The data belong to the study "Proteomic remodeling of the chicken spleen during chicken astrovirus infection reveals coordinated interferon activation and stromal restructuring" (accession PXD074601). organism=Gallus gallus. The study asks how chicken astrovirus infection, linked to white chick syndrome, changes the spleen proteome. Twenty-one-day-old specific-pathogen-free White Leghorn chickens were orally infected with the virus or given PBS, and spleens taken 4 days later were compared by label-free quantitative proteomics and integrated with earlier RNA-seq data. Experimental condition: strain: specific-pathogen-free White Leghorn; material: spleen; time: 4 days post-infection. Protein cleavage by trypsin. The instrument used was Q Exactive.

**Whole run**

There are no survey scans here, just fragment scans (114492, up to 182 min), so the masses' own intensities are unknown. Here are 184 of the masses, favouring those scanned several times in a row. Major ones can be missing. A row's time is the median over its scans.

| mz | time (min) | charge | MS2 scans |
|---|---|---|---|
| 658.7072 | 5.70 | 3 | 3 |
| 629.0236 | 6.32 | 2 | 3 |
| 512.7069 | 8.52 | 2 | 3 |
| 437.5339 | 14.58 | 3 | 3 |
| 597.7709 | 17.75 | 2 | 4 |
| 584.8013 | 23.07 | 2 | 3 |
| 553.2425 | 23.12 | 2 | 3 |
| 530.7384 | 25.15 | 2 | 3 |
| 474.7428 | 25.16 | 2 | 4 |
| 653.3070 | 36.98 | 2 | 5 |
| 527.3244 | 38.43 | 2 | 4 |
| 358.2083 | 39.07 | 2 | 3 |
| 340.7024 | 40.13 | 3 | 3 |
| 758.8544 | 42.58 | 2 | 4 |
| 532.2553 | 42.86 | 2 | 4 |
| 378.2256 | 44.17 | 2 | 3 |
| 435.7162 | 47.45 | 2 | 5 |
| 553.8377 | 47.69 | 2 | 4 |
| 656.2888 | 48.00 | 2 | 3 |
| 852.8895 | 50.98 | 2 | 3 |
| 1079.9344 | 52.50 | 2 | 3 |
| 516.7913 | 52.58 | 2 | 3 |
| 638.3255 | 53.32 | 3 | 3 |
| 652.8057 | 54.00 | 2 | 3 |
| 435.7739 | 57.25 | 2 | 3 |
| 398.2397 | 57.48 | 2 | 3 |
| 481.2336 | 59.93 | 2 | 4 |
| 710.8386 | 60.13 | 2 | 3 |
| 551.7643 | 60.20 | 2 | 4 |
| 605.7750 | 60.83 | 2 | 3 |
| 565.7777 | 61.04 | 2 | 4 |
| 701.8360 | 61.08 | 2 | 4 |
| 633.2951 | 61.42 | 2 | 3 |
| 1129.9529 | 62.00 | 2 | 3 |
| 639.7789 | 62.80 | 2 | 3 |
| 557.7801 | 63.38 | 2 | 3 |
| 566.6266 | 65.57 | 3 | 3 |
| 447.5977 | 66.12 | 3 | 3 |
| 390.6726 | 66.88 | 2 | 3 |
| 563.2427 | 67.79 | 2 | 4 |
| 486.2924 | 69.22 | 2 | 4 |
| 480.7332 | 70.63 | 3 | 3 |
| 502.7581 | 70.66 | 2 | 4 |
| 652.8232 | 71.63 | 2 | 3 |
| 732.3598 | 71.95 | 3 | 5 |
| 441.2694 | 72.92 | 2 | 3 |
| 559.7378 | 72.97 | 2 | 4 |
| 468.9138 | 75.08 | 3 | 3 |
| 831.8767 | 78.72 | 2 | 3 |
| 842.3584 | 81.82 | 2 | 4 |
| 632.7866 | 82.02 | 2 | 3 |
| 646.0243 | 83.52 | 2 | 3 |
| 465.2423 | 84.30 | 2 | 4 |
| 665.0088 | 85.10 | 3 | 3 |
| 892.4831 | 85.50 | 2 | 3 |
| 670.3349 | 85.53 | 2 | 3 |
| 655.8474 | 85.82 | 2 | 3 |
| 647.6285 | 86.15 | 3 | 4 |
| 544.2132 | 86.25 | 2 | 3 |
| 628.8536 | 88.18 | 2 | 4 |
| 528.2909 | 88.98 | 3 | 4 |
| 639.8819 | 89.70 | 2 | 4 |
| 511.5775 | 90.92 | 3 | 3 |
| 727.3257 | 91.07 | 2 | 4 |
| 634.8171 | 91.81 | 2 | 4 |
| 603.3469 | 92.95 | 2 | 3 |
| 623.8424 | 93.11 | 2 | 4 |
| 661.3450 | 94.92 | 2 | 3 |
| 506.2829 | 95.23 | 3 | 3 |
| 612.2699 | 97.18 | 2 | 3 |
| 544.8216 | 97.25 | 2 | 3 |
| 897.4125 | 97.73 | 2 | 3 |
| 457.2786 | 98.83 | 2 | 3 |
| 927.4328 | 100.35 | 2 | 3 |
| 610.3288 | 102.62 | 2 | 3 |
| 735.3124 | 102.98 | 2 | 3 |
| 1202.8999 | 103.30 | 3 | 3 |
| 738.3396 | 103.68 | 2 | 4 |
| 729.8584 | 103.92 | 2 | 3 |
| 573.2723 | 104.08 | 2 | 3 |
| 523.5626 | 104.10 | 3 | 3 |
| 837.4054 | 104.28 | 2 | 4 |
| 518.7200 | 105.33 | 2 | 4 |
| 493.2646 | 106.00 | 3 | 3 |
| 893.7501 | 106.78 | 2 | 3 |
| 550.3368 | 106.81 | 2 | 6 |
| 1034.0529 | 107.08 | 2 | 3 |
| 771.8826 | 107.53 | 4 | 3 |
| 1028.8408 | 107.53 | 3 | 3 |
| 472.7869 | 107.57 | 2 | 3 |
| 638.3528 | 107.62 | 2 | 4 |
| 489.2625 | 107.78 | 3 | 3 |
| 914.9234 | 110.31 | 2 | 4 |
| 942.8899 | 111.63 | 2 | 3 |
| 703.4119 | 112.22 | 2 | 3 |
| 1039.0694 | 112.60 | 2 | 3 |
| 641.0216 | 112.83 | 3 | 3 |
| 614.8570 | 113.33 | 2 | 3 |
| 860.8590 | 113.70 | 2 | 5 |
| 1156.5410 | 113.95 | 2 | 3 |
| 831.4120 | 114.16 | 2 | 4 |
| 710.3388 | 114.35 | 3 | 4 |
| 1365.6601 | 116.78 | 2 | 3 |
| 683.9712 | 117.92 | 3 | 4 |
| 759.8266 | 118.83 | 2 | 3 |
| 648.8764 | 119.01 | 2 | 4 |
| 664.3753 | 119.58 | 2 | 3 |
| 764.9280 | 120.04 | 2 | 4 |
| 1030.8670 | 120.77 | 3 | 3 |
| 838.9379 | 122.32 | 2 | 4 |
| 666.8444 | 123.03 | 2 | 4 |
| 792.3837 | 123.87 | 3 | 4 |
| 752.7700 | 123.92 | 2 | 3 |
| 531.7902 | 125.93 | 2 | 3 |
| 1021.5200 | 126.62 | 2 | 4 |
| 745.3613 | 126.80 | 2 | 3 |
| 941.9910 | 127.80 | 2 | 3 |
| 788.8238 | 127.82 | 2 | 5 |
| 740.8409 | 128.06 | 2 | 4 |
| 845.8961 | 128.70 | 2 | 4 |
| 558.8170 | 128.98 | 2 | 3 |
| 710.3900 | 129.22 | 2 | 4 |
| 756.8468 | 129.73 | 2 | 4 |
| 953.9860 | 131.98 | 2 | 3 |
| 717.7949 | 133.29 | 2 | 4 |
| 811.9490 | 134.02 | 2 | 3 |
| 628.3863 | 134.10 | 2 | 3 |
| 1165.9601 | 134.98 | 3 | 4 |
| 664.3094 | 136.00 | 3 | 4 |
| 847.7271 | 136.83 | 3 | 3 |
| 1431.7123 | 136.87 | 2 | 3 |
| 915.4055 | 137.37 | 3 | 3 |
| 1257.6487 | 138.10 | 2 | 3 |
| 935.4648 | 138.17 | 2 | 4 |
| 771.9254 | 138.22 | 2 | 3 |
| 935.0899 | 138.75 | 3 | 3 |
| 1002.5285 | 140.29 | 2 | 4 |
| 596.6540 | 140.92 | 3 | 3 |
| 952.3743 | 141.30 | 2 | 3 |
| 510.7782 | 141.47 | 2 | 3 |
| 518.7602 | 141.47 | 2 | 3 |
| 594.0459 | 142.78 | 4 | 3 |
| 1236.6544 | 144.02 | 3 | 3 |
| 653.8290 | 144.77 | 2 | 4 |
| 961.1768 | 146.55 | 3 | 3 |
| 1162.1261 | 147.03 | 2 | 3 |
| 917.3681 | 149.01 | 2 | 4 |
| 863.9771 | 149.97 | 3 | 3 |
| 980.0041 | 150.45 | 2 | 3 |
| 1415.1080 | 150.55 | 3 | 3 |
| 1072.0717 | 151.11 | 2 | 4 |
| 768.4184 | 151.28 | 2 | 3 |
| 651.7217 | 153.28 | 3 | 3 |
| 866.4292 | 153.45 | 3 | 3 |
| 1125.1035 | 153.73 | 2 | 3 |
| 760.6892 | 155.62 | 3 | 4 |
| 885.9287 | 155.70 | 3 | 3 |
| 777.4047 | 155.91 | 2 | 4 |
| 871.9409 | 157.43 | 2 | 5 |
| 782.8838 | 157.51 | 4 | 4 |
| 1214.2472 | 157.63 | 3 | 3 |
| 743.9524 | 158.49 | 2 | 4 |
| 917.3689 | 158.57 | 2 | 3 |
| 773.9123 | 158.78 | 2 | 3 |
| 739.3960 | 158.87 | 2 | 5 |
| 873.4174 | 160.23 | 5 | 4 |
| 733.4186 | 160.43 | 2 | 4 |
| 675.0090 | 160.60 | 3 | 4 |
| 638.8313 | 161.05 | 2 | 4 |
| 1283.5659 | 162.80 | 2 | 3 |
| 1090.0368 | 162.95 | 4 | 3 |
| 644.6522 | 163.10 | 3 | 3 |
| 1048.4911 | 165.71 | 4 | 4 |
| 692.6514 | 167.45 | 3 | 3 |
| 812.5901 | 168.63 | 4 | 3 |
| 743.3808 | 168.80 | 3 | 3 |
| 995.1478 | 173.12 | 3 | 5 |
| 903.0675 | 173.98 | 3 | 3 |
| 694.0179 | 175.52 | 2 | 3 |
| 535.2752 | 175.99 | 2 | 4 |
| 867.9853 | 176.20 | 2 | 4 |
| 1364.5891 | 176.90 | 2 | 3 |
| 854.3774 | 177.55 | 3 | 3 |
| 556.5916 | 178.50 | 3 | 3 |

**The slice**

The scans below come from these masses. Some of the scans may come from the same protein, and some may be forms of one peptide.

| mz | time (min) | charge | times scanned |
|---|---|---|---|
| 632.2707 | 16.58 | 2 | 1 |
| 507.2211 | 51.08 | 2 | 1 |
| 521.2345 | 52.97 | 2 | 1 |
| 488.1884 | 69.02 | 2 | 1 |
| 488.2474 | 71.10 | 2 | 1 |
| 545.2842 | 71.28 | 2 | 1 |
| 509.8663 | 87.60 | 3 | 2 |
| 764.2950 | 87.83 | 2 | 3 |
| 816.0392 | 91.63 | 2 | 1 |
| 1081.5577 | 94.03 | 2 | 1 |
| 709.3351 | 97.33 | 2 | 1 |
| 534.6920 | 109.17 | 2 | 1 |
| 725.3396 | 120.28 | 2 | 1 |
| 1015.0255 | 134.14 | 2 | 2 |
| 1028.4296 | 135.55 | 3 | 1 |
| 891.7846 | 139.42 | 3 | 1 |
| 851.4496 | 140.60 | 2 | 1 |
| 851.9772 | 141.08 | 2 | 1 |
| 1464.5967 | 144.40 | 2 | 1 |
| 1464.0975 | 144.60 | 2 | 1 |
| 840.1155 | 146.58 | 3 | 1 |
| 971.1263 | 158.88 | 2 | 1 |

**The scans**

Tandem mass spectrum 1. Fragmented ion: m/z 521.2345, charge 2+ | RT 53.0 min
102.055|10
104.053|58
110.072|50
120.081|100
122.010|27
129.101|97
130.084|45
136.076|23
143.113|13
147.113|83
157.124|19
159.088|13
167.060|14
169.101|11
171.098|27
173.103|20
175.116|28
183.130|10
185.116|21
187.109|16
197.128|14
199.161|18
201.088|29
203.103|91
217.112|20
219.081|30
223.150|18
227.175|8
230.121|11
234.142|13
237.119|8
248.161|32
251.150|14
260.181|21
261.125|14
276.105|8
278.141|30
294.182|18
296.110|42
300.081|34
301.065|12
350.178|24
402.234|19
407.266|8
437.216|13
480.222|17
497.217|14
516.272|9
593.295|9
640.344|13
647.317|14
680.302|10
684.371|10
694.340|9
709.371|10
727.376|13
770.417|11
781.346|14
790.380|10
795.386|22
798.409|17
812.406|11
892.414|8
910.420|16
Fragment matches:
* 147.113 = y1 +K
* 480.222 = y4 +SDM
* 593.295 = y5 +L
* 694.340 = y6 +T
* 795.386 = y7 +T
* 910.420 = y8 +D
* 129.101 = y1-18
* 261.125 = y2-17
* 892.414 = y8-18
* 219.081 = a2
* 104.053 = Imm-M
Sequence: MDTTLSDMK
Estimated confidence: 0.95
Could also be: none found
From: Cytosolic phospholipase A2 (PLA2G4A, P49147)

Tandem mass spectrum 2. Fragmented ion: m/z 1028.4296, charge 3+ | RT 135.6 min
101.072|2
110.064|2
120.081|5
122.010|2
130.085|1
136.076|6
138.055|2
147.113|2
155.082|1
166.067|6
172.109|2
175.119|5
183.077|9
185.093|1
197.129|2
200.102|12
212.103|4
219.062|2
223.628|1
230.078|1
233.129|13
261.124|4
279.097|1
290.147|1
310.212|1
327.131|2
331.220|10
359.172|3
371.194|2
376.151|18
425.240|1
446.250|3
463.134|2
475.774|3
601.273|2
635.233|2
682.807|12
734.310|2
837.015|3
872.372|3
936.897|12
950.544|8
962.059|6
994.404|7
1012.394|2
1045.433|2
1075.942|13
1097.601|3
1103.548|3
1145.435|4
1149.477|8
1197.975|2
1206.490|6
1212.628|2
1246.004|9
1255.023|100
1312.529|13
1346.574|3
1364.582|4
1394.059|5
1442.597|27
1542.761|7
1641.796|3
Fragment matches:
* 175.119 = y1 +R
* 331.220 = y2 +R
* 446.250 = y3 +D
* 223.628 = y3(2+)
* 601.273 = y10(2+)
* 682.807 = y11(2+) +Y
* 872.372 = y14(2+) +TYD
* 936.897 = y15(2+) +E
* 994.404 = y16(2+) +D
* 1075.942 = y17(2+) +Y
* 1149.477 = y18(2+) +F
* 1206.490 = y19(2+) +N
* 1255.023 = y20(2+) +P
* 1312.529 = y21(2+) +D
* 1394.059 = y22(2+) +Y
* 1442.597 = y23(2+) +P
* 200.102 = b2 +AQ
* 1346.574 = y11-18
* 1197.975 = y19-17(2+)
* 1246.004 = y20-18(2+)
* 183.077 = b2-17
* 172.109 = a2
* 212.103 = internal PN
* 233.129 = internal PY-28
* 261.124 = internal PY
* 279.097 = internal YD
* 327.131 = internal DPN
* 359.172 = internal PNF
* 376.151 = internal PYD
* 734.310 = internal PYDPNF
* 101.072 = Imm-Q
* 120.081 = Imm-F
* 136.076 = Imm-Y
Sequence: AQPYDPNFYDETYDYGGFTMFDDRR
Estimated confidence: 0.99
Could also be: none found
From: a variant or close relative of Heterogeneous nuclear ribonucleoprotein K (HNRNPK, Q5ZIQ3)

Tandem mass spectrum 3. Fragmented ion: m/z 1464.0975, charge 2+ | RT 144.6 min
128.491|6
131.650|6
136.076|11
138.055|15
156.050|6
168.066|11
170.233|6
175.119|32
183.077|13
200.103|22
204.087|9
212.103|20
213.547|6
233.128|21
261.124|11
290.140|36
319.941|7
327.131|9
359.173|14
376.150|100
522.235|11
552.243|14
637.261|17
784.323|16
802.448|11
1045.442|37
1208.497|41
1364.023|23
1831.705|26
Fragment matches:
* 175.119 = y1 +R
* 552.243 = y4 +FDD
* 784.323 = y6 +TM
* 1045.442 = y9 +GGF
* 1208.497 = y10 +Y
* 1831.705 = y15
* 200.103 = b2 +AQ
* 183.077 = b2-17
* 327.131 = internal DPN
* 359.173 = internal PNF
* 376.150 = internal PYD
* 522.235 = internal PNFY
* 637.261 = internal PNFYD
* 136.076 = Imm-Y
Sequence: AQPYDPNFYDETYDYGGFTMFDDR
Estimated confidence: 0.90
Could also be: none found
From: a variant or close relative of Heterogeneous nuclear ribonucleoprotein K (HNRNPK, Q5ZIQ3)

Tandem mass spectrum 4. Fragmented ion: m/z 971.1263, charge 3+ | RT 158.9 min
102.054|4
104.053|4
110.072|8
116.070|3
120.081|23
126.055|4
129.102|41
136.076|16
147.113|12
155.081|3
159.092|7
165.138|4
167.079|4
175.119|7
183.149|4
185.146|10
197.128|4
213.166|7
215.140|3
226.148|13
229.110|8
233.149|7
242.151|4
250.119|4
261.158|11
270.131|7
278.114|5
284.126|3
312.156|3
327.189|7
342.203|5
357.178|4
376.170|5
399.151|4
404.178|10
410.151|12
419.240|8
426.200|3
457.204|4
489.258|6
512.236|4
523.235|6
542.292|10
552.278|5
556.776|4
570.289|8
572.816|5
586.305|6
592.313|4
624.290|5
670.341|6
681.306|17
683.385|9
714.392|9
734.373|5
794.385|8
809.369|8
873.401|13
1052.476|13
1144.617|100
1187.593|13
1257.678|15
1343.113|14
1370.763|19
Fragment matches:
* 147.113 = y1 +K
* 261.158 = y2 +N
* 410.151 = y3 +C[Methylthio]
* 523.235 = y4 +I
* 624.290 = y5 +T
* 681.306 = y6 +G
* 794.385 = y7 +L
* 1052.476 = y9 +EE
* 1343.113 = y23(2+)
* 714.392 = b6
* 734.373 = b13(2+)
* 873.401 = b15(2+) +C[Methylthio]E
* 129.102 = y1-18
* 357.178 = internal EVQ
* 376.170 = internal PMF
* 399.151 = internal PGDE
* 586.305 = internal PPMFL
* 102.054 = Imm-E
* 104.053 = Imm-M
* 120.081 = Imm-F
Sequence: KPPMFLKPGDEVQC[Methylthio]EIEELGTIC[Methylthio]NK with an M+1 precursor
Estimated confidence: 0.99
Could also be: none found
From: Fumarylacetoacetate hydrolase domain containing 2A (FAHD2A, A0A8V0ZJJ0)

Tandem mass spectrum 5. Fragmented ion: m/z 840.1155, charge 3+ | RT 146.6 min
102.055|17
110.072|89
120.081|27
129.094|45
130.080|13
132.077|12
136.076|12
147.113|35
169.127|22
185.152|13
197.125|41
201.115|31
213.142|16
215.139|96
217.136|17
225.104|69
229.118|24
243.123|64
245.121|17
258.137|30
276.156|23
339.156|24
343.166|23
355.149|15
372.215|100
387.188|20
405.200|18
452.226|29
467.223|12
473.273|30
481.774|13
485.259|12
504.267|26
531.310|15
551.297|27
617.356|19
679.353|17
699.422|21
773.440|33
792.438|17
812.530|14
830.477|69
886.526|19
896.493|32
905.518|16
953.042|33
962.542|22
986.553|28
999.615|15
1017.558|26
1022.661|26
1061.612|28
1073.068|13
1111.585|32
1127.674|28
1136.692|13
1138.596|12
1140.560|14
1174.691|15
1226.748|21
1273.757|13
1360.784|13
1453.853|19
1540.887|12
Fragment matches:
* 147.113 = y1 +K
* 473.273 = y4 +TPQ
* 812.530 = y7 +LLL
* 1022.661 = y9 +PL
* 1136.692 = y10 +N
* 1273.757 = y11 +H
* 1360.784 = y12 +S
* 896.493 = y16(2+)
* 953.042 = y17(2+) +L
* 1017.558 = y18(2+) +E
* 1138.596 = y20(2+) +NQ
* 1073.068 = y19-17(2+)
* 467.223 = b4-18
* 102.055 = a1
* 215.139 = a2
* 110.072 = Imm-H
Sequence: EINQELMNSVSHNPLLLLTPQK
Estimated confidence: 0.99
Could also be: none found
From: Cytosolic phospholipase A2 (PLA2G4A, P49147)

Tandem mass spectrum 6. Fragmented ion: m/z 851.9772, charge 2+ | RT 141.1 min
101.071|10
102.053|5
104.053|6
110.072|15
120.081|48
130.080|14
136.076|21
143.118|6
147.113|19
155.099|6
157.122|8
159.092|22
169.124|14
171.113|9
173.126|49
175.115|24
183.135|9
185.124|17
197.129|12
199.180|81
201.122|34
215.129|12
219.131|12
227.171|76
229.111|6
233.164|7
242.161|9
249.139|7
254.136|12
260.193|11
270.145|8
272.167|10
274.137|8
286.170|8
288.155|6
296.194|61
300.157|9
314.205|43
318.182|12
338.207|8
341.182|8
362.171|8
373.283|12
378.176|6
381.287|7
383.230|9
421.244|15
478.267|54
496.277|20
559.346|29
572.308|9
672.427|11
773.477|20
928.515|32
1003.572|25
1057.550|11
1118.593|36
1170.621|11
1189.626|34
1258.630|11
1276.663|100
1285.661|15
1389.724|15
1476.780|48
Fragment matches:
* 147.113 = y1 +K
* 260.193 = y2 +L
* 373.283 = y3 +I
* 559.346 = y5 +GE
* 672.427 = y6 +I
* 773.477 = y7 +T
* 1003.572 = y9 +TE
* 1118.593 = y10 +D
* 1189.626 = y11 +A
* 1276.663 = y12 +S
* 1389.724 = y13 +I
* 1476.780 = y14 +S
* 314.205 = b3 +ILS
* 1258.630 = y12-18
* 296.194 = b3-18
* 199.180 = a2
* 143.118 = internal IG-28
* 171.113 = internal IG
* 201.122 = internal LS
* 270.145 = internal SIS-18
* 288.155 = internal SIS
* 300.157 = internal IGE
Sequence: ILSISADTETIGEILK
Estimated confidence: 0.99
Could also be: none found
From: Heterogeneous nuclear ribonucleoprotein K (HNRNPK, Q5ZIQ3)

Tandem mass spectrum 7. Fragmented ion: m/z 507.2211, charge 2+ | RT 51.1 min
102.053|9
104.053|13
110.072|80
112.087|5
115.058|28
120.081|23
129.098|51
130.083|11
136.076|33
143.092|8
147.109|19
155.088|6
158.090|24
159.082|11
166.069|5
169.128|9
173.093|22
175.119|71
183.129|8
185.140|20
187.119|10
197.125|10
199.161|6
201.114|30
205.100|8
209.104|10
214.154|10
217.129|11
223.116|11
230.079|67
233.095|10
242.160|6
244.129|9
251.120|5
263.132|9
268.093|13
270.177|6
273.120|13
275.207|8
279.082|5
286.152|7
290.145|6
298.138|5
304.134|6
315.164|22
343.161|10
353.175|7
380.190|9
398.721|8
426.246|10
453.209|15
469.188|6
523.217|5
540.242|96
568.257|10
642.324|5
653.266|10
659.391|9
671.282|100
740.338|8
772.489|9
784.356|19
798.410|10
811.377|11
Fragment matches:
* 175.119 = y1 +R
* 290.145 = y2 +D
* 453.209 = y3 +Y
* 540.242 = y4 +S
* 671.282 = y5 +M
* 230.079 = b3 +GGD
* 343.161 = b4 +L
* 158.090 = y1-17
* 273.120 = y2-17
* 523.217 = y4-17
* 653.266 = y5-18
* 315.164 = a4
* 104.053 = Imm-M
* 112.087 = Imm-R-17
* 136.076 = Imm-Y
Sequence: GGDLMSYDR
Estimated confidence: 0.99
Could also be: none found
From: Heterogeneous nuclear ribonucleoprotein K (HNRNPK, Q5ZIQ3)

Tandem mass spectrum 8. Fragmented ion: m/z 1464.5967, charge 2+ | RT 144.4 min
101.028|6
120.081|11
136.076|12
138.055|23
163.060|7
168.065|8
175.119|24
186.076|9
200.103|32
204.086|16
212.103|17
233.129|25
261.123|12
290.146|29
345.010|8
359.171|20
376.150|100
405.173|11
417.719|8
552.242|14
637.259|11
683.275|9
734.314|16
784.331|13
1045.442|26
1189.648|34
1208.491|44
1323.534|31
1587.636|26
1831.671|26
Fragment matches:
* 175.119 = y1 +R
* 290.146 = y2 +D
* 405.173 = y3 +D
* 552.242 = y4 +F
* 683.275 = y5 +M
* 784.331 = y6 +T
* 1045.442 = y9 +GGF
* 1323.534 = y11 +DY
* 1587.636 = y13 +TY
* 200.103 = b2 +AQ
* 212.103 = internal PN
* 233.129 = internal PY-28
* 261.123 = internal PY
* 359.171 = internal PNF
* 376.150 = internal PYD
* 637.259 = internal PNFYD
* 734.314 = internal PYDPNF
* 120.081 = Imm-F
* 136.076 = Imm-Y
Sequence: AQPYDPNFYDETYDYGGFTMFDDR with an M+1 precursor
Estimated confidence: 0.90
Could also be: none found
From: a variant or close relative of Heterogeneous nuclear ribonucleoprotein K (HNRNPK, Q5ZIQ3)

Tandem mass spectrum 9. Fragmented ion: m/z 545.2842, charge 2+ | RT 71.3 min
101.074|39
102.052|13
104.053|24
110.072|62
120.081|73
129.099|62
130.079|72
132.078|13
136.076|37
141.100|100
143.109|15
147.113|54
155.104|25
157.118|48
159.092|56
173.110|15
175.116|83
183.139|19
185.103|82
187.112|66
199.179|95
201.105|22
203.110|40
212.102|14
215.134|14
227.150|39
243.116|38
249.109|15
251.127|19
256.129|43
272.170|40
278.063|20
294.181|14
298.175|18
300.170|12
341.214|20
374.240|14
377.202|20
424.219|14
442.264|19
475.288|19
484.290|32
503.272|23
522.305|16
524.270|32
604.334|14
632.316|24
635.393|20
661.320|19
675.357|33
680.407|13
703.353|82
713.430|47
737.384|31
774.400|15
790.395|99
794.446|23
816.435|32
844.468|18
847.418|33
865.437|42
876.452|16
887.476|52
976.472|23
Fragment matches:
* 147.113 = y1 +K
* 374.240 = y4 +GGL
* 475.288 = y5 +T
* 604.334 = y6 +E
* 790.395 = y8 +DA
* 976.472 = y9 +W
* 300.170 = b2 +LW
* 159.092 = Imm-W
Sequence: LWDAETGGLK
Estimated confidence: 0.90
Could also be: none found
From: Ribosome biogenesis protein WDR12 (WDR12, A0A8V0ZWS6)

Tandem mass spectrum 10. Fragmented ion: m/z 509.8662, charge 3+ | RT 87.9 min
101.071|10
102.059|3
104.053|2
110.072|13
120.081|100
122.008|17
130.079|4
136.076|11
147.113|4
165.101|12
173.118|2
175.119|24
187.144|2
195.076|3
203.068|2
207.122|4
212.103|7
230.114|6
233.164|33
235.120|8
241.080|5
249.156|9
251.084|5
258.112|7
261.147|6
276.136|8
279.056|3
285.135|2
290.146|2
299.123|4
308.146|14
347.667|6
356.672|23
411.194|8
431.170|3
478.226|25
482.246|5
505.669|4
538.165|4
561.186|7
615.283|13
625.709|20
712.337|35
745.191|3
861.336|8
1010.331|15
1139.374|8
Fragment matches:
* 175.119 = y1 +R
* 290.146 = y2 +D
* 478.226 = y4 +ST
* 615.283 = y5 +H
* 308.146 = y5(2+)
* 712.337 = y6 +P
* 356.672 = y6(2+)
* 861.336 = y7 +C[Methylthio]
* 431.170 = y7(2+)
* 1010.331 = y8 +C[Methylthio]
* 505.669 = y8(2+)
* 1139.374 = y9 +E
* 347.667 = y6-18(2+)
* 561.186 = y9-18(2+)
* 625.709 = y10-17(2+)
* 233.164 = a2
* 207.122 = internal PH-28
* 235.120 = internal PH
* 276.136 = internal FQ
* 101.071 = Imm-Q
* 110.072 = Imm-H
* 120.081 = Imm-F
Sequence: LFQEC[Methylthio]C[Methylthio]PHSTDR
Estimated confidence: 0.99
Could also be: none found
From: Heterogeneous nuclear ribonucleoprotein K (HNRNPK, Q5ZIQ3)

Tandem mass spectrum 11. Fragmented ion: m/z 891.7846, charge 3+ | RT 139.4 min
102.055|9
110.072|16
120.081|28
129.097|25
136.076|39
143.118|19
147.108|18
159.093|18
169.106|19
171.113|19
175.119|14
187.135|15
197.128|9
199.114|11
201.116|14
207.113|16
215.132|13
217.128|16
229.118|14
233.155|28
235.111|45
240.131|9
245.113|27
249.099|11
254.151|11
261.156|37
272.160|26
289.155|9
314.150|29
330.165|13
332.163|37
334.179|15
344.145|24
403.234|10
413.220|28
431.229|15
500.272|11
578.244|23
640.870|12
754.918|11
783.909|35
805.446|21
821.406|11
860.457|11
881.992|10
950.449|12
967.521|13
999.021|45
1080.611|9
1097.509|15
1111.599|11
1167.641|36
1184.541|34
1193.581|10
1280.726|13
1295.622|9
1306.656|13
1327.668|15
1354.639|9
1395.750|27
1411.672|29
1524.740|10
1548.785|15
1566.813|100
Fragment matches:
* 261.156 = y2 +NK
* 1111.599 = y10
* 1566.813 = y15
* 783.909 = y15(2+)
* 999.021 = y19(2+)
* 235.111 = b2 +YA
* 334.179 = b3 +V
* 578.244 = b5 +ED
* 1548.785 = y15-18
* 207.113 = a2
* 314.150 = internal PFS-18
* 332.163 = internal PFS
* 344.145 = internal VED
* 431.229 = internal VPFS
* 102.055 = Imm-E
* 110.072 = Imm-H
* 120.081 = Imm-F
* 136.076 = Imm-Y
Sequence: YAVEDVPFSVPAASETADLSHLINK
Estimated confidence: 0.90
Could also be: none found
From: Ribosome biogenesis protein WDR12 (WDR12, A0A8V0ZWS6)

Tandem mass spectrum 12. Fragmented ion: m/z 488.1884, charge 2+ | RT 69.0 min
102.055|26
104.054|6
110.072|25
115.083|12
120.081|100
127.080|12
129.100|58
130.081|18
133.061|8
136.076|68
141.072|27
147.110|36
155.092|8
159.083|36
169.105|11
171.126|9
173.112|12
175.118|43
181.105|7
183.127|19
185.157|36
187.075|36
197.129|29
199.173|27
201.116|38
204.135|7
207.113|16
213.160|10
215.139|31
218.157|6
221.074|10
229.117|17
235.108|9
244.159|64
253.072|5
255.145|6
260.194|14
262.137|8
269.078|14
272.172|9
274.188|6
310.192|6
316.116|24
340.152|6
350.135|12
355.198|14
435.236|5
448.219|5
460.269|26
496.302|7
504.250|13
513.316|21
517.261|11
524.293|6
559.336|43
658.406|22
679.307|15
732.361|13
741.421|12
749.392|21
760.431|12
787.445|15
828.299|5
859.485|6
Fragment matches:
* 147.110 = y1 +K
* 262.137 = y2 +D
* 448.219 = y3 +W
* 679.307 = y6 +SGS
* 340.152 = y6(2+)
* 828.299 = y7 +C[Methylthio]
* 269.078 = a2
* 120.081 = Imm-F
Sequence: FC[Methylthio]SGSWDK
Estimated confidence: 0.95
Could also be: none found
From: Ribosome biogenesis protein WDR12 (WDR12, A0A8V0ZWS6)

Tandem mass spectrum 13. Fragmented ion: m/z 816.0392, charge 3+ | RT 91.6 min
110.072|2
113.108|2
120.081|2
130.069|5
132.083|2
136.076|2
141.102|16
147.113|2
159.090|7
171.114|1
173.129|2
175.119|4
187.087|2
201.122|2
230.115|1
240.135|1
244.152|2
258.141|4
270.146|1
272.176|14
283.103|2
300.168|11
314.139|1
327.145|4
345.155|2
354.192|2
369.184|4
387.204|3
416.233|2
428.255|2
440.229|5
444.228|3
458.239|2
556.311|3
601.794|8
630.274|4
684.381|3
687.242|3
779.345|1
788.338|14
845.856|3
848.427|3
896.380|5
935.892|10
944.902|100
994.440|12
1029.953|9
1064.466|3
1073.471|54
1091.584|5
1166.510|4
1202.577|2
Fragment matches:
* 175.119 = y1 +R
* 272.176 = y2 +P
* 684.381 = y6
* 1202.577 = y10
* 601.794 = y10(2+)
* 788.338 = y13(2+) +EED
* 845.856 = y14(2+) +D
* 896.380 = y15(2+) +T
* 944.902 = y16(2+) +P
* 994.440 = y17(2+) +V
* 1029.953 = y18(2+) +A
* 1073.471 = y19(2+) +S
* 1166.510 = y20(2+) +W
* 300.168 = b2 +IW
* 387.204 = b3 +S
* 458.239 = b4 +A
* 779.345 = y13-18(2+)
* 935.892 = y16-18(2+)
* 1064.466 = y19-18(2+)
* 440.229 = b4-18
* 171.114 = internal AV
* 327.145 = internal WSA-18
* 345.155 = internal WSA
* 444.228 = internal WSAV
* 687.242 = internal PTDEED
* 159.090 = Imm-W
Sequence: IWSAVPTDEEDEMEEAANRPR with an M+1 precursor
Estimated confidence: 0.99
Could also be: none found
From: Ribosome biogenesis protein WDR12 (WDR12, A0A8V0ZWS6)

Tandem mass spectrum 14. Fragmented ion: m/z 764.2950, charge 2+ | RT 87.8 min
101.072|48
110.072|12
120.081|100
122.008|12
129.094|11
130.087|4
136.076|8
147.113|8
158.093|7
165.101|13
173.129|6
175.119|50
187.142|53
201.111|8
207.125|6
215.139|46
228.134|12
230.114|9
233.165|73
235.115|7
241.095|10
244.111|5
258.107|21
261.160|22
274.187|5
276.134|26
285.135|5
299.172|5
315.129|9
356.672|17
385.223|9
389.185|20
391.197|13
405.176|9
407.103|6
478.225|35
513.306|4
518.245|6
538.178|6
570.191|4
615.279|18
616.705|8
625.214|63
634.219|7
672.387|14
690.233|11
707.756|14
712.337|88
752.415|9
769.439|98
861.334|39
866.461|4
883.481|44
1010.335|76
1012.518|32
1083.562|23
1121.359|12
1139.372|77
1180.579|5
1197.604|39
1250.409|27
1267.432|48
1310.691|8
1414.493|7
The same neutral mass as scan 10, in a different charge state and at about the same time. Recurring here: scan 10's y1, y4, y5, y6, y6(2+), y7, y8 and y9.
Fragment matches:
* 175.119 = y1 +R
* 391.197 = y3 +TD
* 478.225 = y4 +S
* 615.279 = y5 +H
* 712.337 = y6 +P
* 356.672 = y6(2+)
* 861.334 = y7 +C[Methylthio]
* 1010.335 = y8 +C[Methylthio]
* 1139.372 = y9 +E
* 570.191 = y9(2+)
* 1267.432 = y10 +Q
* 634.219 = y10(2+)
* 1414.493 = y11 +F
* 707.756 = y11(2+)
* 261.160 = b2 +LF
* 158.093 = y1-17
* 1121.359 = y9-18
* 1250.409 = y10-17
* 625.214 = y10-18(2+)
* 233.165 = a2
* 230.114 = internal QE-28
* 258.107 = internal QE
* 276.134 = internal FQ
* 405.176 = internal FQE
* 407.103 = internal QEC[Methylthio]
* 101.072 = Imm-Q
* 110.072 = Imm-H
* 120.081 = Imm-F
Sequence: LFQEC[Methylthio]C[Methylthio]PHSTDR
Estimated confidence: 0.99
Could also be: none found
From: Heterogeneous nuclear ribonucleoprotein K (HNRNPK, Q5ZIQ3)
Looks chimeric with: TLINAENPPMAVVR, charge 2, m/z 762.91; its peaks: b2 215.139, y2 274.187, b5 513.306, y6 672.387, y7 769.439, y8 883.481, y9 1012.518, y10 1083.562, y11 1197.604, y12 1310.691

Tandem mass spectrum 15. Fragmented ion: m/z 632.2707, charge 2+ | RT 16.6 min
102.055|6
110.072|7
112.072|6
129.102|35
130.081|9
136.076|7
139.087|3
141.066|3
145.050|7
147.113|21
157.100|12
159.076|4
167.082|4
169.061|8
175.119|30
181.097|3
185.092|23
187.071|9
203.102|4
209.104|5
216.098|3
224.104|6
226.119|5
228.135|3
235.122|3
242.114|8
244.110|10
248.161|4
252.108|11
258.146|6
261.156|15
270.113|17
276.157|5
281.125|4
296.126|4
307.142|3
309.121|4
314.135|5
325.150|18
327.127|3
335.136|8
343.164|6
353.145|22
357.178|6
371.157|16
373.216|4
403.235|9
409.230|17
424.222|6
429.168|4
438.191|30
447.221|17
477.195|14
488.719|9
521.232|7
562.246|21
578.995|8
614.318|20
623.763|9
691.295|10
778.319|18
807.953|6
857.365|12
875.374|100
Fragment matches: none
Sequence: unknown

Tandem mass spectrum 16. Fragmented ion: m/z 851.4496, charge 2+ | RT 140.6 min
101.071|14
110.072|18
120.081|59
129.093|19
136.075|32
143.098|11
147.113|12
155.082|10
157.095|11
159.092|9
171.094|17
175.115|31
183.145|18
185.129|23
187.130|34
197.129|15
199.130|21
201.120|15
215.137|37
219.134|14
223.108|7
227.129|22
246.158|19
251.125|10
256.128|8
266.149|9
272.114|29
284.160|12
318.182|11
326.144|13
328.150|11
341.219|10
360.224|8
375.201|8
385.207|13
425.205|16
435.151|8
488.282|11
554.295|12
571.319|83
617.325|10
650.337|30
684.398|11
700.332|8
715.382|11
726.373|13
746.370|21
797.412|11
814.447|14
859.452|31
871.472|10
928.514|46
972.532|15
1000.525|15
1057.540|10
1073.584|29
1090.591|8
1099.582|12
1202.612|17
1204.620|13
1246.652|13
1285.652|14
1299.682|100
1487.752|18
Fragment matches:
* 246.158 = y2 +AR
* 375.201 = y3 +E
* 488.282 = y4 +I
* 617.325 = y5 +E
* 746.370 = y6 +E
* 859.452 = y7 +L
* 972.532 = y8 +L
* 1073.584 = y9 +T
* 1202.612 = y10 +E
* 1299.682 = y11 +P
* 650.337 = y11(2+)
* 1487.752 = y13 +ST
* 215.137 = b2 +LT
* 197.129 = b2-18
* 284.160 = b3-18
* 385.207 = b4-18
* 328.150 = internal TPE
Sequence: LTSTPETLLEEIEAR
Estimated confidence: 0.99
Could also be: none found
From: UPF3B regulator of nonsense mediated mRNA decay (UPF3B, A0A8V0YHN4)

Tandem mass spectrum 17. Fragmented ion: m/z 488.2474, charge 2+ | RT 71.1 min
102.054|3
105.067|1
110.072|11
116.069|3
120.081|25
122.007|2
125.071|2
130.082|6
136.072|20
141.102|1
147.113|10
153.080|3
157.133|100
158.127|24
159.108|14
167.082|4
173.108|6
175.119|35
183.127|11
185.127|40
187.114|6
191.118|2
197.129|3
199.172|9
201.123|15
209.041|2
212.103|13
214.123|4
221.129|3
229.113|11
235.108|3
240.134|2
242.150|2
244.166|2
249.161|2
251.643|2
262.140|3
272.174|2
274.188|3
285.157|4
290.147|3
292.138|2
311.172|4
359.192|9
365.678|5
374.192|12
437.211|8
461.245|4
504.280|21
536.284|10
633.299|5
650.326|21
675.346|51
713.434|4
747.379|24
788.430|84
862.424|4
Fragment matches:
* 175.119 = y1 +R
* 290.147 = y2 +D
* 437.211 = y3 +F
* 536.284 = y4 +V
* 650.326 = y5 +N
* 747.379 = y6 +P
* 374.192 = y6(2+)
* 633.299 = y5-17
* 365.678 = y6-17(2+)
* 201.123 = a2
* 311.172 = internal PNV
* 120.081 = Imm-F
Sequence: IDPNVFDR
Estimated confidence: 0.99
Could also be: none found
From: Cytosolic phospholipase A2 (PLA2G4A, P49147)

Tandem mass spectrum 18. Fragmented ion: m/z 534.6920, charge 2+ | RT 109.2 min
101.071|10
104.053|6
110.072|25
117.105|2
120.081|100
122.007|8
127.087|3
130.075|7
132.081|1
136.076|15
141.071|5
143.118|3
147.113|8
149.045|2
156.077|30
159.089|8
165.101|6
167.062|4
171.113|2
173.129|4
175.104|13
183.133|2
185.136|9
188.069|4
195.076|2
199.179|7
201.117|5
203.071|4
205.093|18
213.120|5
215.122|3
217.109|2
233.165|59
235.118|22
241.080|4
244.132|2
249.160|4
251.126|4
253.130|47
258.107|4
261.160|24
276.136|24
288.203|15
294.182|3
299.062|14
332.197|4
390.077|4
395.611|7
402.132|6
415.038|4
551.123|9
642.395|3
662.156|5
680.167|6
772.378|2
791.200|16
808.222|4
Compared with scan 14, the neutral mass is about 459.21 Da lighter. Shared peaks include scan 14's b2. Shifted by that mass: that scan's y5 to 156.077 (y1 here), y6 to 253.130 (y2 here), y7 to 402.132 (y3 here), y8 to 551.123 (y4 here), y9 to 680.167 (y5 here).
Fragment matches:
* 156.077 = y1 +H
* 253.130 = y2 +P
* 402.132 = y3 +C[Methylthio]
* 551.123 = y4 +C[Methylthio]
* 680.167 = y5 +E
* 808.222 = y6 +Q
* 261.160 = b2 +LF
* 235.118 = y2-18
* 662.156 = y5-18
* 791.200 = y6-17
* 395.611 = y6-18(2+)
* 233.165 = a2
* 258.107 = internal QE
* 276.136 = internal FQ
* 101.071 = Imm-Q
* 110.072 = Imm-H
* 120.081 = Imm-F
Sequence: LFQEC[Methylthio]C[Methylthio]PH
Estimated confidence: 0.99
Could also be: none found
From: Heterogeneous nuclear ribonucleoprotein K (HNRNPK, Q5ZIQ3)

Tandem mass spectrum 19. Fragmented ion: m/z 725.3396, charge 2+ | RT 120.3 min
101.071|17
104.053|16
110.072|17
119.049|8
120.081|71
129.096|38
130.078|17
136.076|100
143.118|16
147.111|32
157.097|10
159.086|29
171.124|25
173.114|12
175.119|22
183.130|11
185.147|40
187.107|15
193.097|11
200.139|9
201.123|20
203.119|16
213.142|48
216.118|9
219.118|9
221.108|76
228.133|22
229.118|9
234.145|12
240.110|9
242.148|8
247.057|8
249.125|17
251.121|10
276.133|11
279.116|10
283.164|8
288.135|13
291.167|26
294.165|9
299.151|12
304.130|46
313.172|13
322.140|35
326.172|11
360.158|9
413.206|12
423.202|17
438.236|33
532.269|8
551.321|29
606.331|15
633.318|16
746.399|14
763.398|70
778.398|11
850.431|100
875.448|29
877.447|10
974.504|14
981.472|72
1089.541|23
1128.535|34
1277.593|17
Fragment matches:
* 147.111 = y1 +K
* 234.145 = y2 +S
* 291.167 = y3 +G
* 438.236 = y4 +F
* 551.321 = y5 +L
* 763.398 = y7 +PD
* 850.431 = y8 +S
* 981.472 = y9 +M
* 1128.535 = y10 +F
* 322.140 = b3 +YGT
* 304.130 = b3-18
* 193.097 = a2
* 201.123 = internal DL-28
* 229.118 = internal DL
* 249.125 = internal TF
* 251.121 = internal FM-28
* 279.116 = internal FM
* 326.172 = internal PDL
* 413.206 = internal SPDL
* 104.053 = Imm-M
* 120.081 = Imm-F
* 136.076 = Imm-Y
Sequence: YGTFMSPDLFGSK
Estimated confidence: 0.99
Could also be: none found
From: Cytosolic phospholipase A2 (PLA2G4A, P49147)
Looks chimeric with: VAGMDVELTVEER, charge 2, m/z 724.35; its peaks: y1 175.119, b3 228.133, y5 633.318, y7 875.448, y9 1089.541

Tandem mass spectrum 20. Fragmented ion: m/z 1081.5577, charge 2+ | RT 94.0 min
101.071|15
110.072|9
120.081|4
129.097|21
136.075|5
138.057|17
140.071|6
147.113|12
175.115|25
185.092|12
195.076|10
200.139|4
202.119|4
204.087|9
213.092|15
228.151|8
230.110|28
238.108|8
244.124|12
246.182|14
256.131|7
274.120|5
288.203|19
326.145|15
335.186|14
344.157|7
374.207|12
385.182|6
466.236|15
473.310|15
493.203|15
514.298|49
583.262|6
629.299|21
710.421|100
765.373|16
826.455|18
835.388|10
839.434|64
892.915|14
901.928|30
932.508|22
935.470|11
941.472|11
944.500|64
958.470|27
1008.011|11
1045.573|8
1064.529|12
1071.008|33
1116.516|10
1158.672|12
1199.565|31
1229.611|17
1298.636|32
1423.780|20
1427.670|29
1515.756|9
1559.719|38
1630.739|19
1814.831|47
Fragment matches:
* 147.113 = y1 +K
* 246.182 = y2 +V
* 473.310 = y4 +NI
* 932.508 = y9
* 1158.672 = y11 +LI
* 1423.780 = y13 +HQ
* 944.500 = y17(2+)
* 274.120 = b2 +WS
* 1116.516 = b9
* 1229.611 = b10 +I
* 901.928 = b16(2+)
* 958.470 = b17(2+) +I
* 1008.011 = b18(2+) +V
* 514.298 = y10-18(2+)
* 1298.636 = b11-18
* 892.915 = b16-18(2+)
* 101.071 = Imm-Q
* 110.072 = Imm-H
Sequence: WSPTHEHQLISGSLDNIVK with an M+1 precursor
Estimated confidence: 0.99
Could also be: none found
From: Ribosome biogenesis protein WDR12 (WDR12, A0A8V0ZWS6)

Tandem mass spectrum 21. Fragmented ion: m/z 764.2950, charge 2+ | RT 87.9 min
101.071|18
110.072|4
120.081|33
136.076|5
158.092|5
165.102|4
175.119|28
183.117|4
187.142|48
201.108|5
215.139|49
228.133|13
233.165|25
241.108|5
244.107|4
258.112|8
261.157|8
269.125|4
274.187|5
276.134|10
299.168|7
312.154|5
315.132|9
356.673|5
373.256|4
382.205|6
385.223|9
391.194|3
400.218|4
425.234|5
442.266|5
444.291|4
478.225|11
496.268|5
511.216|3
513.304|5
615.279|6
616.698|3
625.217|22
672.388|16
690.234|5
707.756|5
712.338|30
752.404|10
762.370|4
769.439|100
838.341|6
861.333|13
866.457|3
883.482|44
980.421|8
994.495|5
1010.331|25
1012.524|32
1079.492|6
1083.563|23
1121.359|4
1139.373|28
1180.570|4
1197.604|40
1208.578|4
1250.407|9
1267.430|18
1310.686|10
The same precursor as scan 14 and at about the same time. The peaks in common include that scan's y5, y6, y6(2+), y7, y8, y9, y10 and y11(2+).
Fragment matches:
* 175.119 = y1 +R
* 391.194 = y3 +TD
* 478.225 = y4 +S
* 615.279 = y5 +H
* 712.338 = y6 +P
* 356.673 = y6(2+)
* 861.333 = y7 +C[Methylthio]
* 1010.331 = y8 +C[Methylthio]
* 1139.373 = y9 +E
* 1267.430 = y10 +Q
* 707.756 = y11(2+) +F
* 261.157 = b2 +LF
* 158.092 = y1-17
* 1121.359 = y9-18
* 1250.407 = y10-17
* 625.217 = y10-18(2+)
* 233.165 = a2
* 101.071 = Imm-Q
* 110.072 = Imm-H
* 120.081 = Imm-F
Sequence: LFQEC[Methylthio]C[Methylthio]PHSTDR
Estimated confidence: 0.99
Could also be: none found
From: Heterogeneous nuclear ribonucleoprotein K (HNRNPK, Q5ZIQ3)
Looks chimeric with: TLINAENPPMAVVR, charge 2, m/z 762.91; its peaks: b2 215.139, y2 274.187, y3 373.256, b4 442.266, y4 444.291, b5 513.304, y6 672.388, y7 769.439, y8 883.482, y9 1012.524, y10 1083.563, y11 1197.604, y12 1310.686

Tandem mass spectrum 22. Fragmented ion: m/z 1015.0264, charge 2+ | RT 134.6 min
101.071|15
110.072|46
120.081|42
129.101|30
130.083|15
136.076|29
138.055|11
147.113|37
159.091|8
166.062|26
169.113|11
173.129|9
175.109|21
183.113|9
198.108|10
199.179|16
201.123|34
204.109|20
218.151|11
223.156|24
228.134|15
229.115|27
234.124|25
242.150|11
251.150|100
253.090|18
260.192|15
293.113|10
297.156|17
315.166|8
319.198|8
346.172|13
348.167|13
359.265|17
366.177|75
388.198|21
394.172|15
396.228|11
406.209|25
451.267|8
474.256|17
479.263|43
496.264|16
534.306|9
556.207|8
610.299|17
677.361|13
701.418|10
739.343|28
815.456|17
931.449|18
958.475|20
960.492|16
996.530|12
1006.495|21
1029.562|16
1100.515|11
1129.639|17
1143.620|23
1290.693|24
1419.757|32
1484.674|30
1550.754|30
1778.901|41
Fragment matches:
* 147.113 = y1 +K
* 260.192 = y2 +I
* 359.265 = y3 +V
* 701.418 = y6 +NLD
* 815.456 = y7 +N
* 1143.620 = y10 +NTL
* 1290.693 = y11 +F
* 1419.757 = y12 +E
* 1778.901 = y15 +DLM
* 958.475 = y16(2+) +H
* 251.150 = b2 +LH
* 366.177 = b3 +D
* 479.263 = b4 +L
* 610.299 = b5 +M
* 739.343 = b6 +E
* 129.101 = y1-18
* 348.167 = b3-18
* 223.156 = a2
* 451.267 = a4
* 1006.495 = parent-17(2+)
* 228.134 = internal LN
* 110.072 = Imm-H
* 120.081 = Imm-F
Sequence: LHDLMEFNTLNNLDVIK
Estimated confidence: 0.99
Could also be: none found
From: Cytosolic phospholipase A2 (PLA2G4A, P49147)

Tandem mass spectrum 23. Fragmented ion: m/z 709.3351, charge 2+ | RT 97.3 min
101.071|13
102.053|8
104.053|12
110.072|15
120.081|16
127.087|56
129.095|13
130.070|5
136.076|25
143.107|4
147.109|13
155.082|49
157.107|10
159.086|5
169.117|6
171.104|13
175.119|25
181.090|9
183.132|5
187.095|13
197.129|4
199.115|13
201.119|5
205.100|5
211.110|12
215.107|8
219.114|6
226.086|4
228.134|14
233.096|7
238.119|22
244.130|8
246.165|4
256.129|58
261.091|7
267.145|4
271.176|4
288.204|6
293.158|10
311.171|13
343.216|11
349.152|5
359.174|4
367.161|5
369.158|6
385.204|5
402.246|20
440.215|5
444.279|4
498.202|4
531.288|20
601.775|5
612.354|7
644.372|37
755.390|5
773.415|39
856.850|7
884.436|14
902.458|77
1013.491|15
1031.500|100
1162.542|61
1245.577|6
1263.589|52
Fragment matches:
* 175.119 = y1 +R
* 288.204 = y2 +I
* 402.246 = y3 +N
* 531.288 = y4 +E
* 644.372 = y5 +L
* 773.415 = y6 +E
* 902.458 = y7 +E
* 1031.500 = y8 +E
* 1162.542 = y9 +M
* 1263.589 = y10 +T
* 155.082 = b2 +GP
* 256.129 = b3 +T
* 157.107 = y1-18
* 271.176 = y2-17
* 1013.491 = y8-18
* 1245.577 = y10-18
* 238.119 = b3-18
* 369.158 = b4-18
* 498.202 = b5-18
* 127.087 = a2
* 228.134 = a3
* 205.100 = internal TM-28
* 233.096 = internal TM
* 261.091 = internal ME
* 102.053 = Imm-E
* 104.053 = Imm-M
Sequence: GPTMEEELENIR
Estimated confidence: 0.99
Could also be: none found
From: Cytosolic phospholipase A2 (PLA2G4A, P49147)

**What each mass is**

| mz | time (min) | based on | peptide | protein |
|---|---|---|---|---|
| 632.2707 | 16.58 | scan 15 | unknown | - |
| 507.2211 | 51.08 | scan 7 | GGDLMSYDR | HNRNPK |
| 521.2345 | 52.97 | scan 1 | MDTTLSDMK | PLA2G4A |
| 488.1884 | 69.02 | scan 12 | FC[Methylthio]SGSWDK | WDR12 |
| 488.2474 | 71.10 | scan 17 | IDPNVFDR | PLA2G4A |
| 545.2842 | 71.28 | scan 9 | LWDAETGGLK | WDR12 |
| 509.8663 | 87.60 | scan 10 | LFQEC[Methylthio]C[Methylthio]PHSTDR | HNRNPK |
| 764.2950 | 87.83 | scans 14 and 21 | LFQEC[Methylthio]C[Methylthio]PHSTDR | HNRNPK |
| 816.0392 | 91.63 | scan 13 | IWSAVPTDEEDEMEEAANRPR with an M+1 precursor | WDR12 |
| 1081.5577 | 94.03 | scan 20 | WSPTHEHQLISGSLDNIVK with an M+1 precursor | WDR12 |
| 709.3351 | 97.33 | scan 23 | GPTMEEELENIR | PLA2G4A |
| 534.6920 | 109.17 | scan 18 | LFQEC[Methylthio]C[Methylthio]PH | HNRNPK |
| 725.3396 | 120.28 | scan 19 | YGTFMSPDLFGSK | PLA2G4A |
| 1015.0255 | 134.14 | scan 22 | LHDLMEFNTLNNLDVIK | PLA2G4A |
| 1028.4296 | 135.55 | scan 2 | AQPYDPNFYDETYDYGGFTMFDDRR | a variant or close relative of HNRNPK |
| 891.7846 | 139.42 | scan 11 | YAVEDVPFSVPAASETADLSHLINK | WDR12 |
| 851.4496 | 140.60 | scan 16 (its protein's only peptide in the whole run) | LTSTPETLLEEIEAR | UPF3B (rests on one peptide) |
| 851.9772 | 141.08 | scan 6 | ILSISADTETIGEILK | HNRNPK |
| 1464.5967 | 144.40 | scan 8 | AQPYDPNFYDETYDYGGFTMFDDR with an M+1 precursor | a variant or close relative of HNRNPK |
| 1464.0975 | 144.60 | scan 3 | AQPYDPNFYDETYDYGGFTMFDDR | a variant or close relative of HNRNPK |
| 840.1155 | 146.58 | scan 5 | EINQELMNSVSHNPLLLLTPQK | PLA2G4A |
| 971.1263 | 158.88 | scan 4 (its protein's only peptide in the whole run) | KPPMFLKPGDEVQC[Methylthio]EIEELGTIC[Methylthio]NK with an M+1 precursor | FAHD2A (rests on one peptide) |

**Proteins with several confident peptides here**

- Scans 1, 5, 17, 19, 22 and 23: 6 peptides of Cytosolic phospholipase A2 (PLA2G4A, P49147). These scans cover residues 250-271, 308-316, 359-371, 414-425, 607-614 and 693-709 of its 748 residues.
- Scans 2, 3, 6, 7, 8, 10, 14, 18 and 21: 6 peptides of Heterogeneous nuclear ribonucleoprotein K (HNRNPK, Q5ZIQ3) or of its close relatives.
- Scans 9, 11, 12, 13 and 20: 5 peptides of Ribosome biogenesis protein WDR12 (WDR12, A0A8V0ZWS6). These scans cover residues 15-39, 204-211, 215-235, 282-291 and 350-368 of its 423 residues.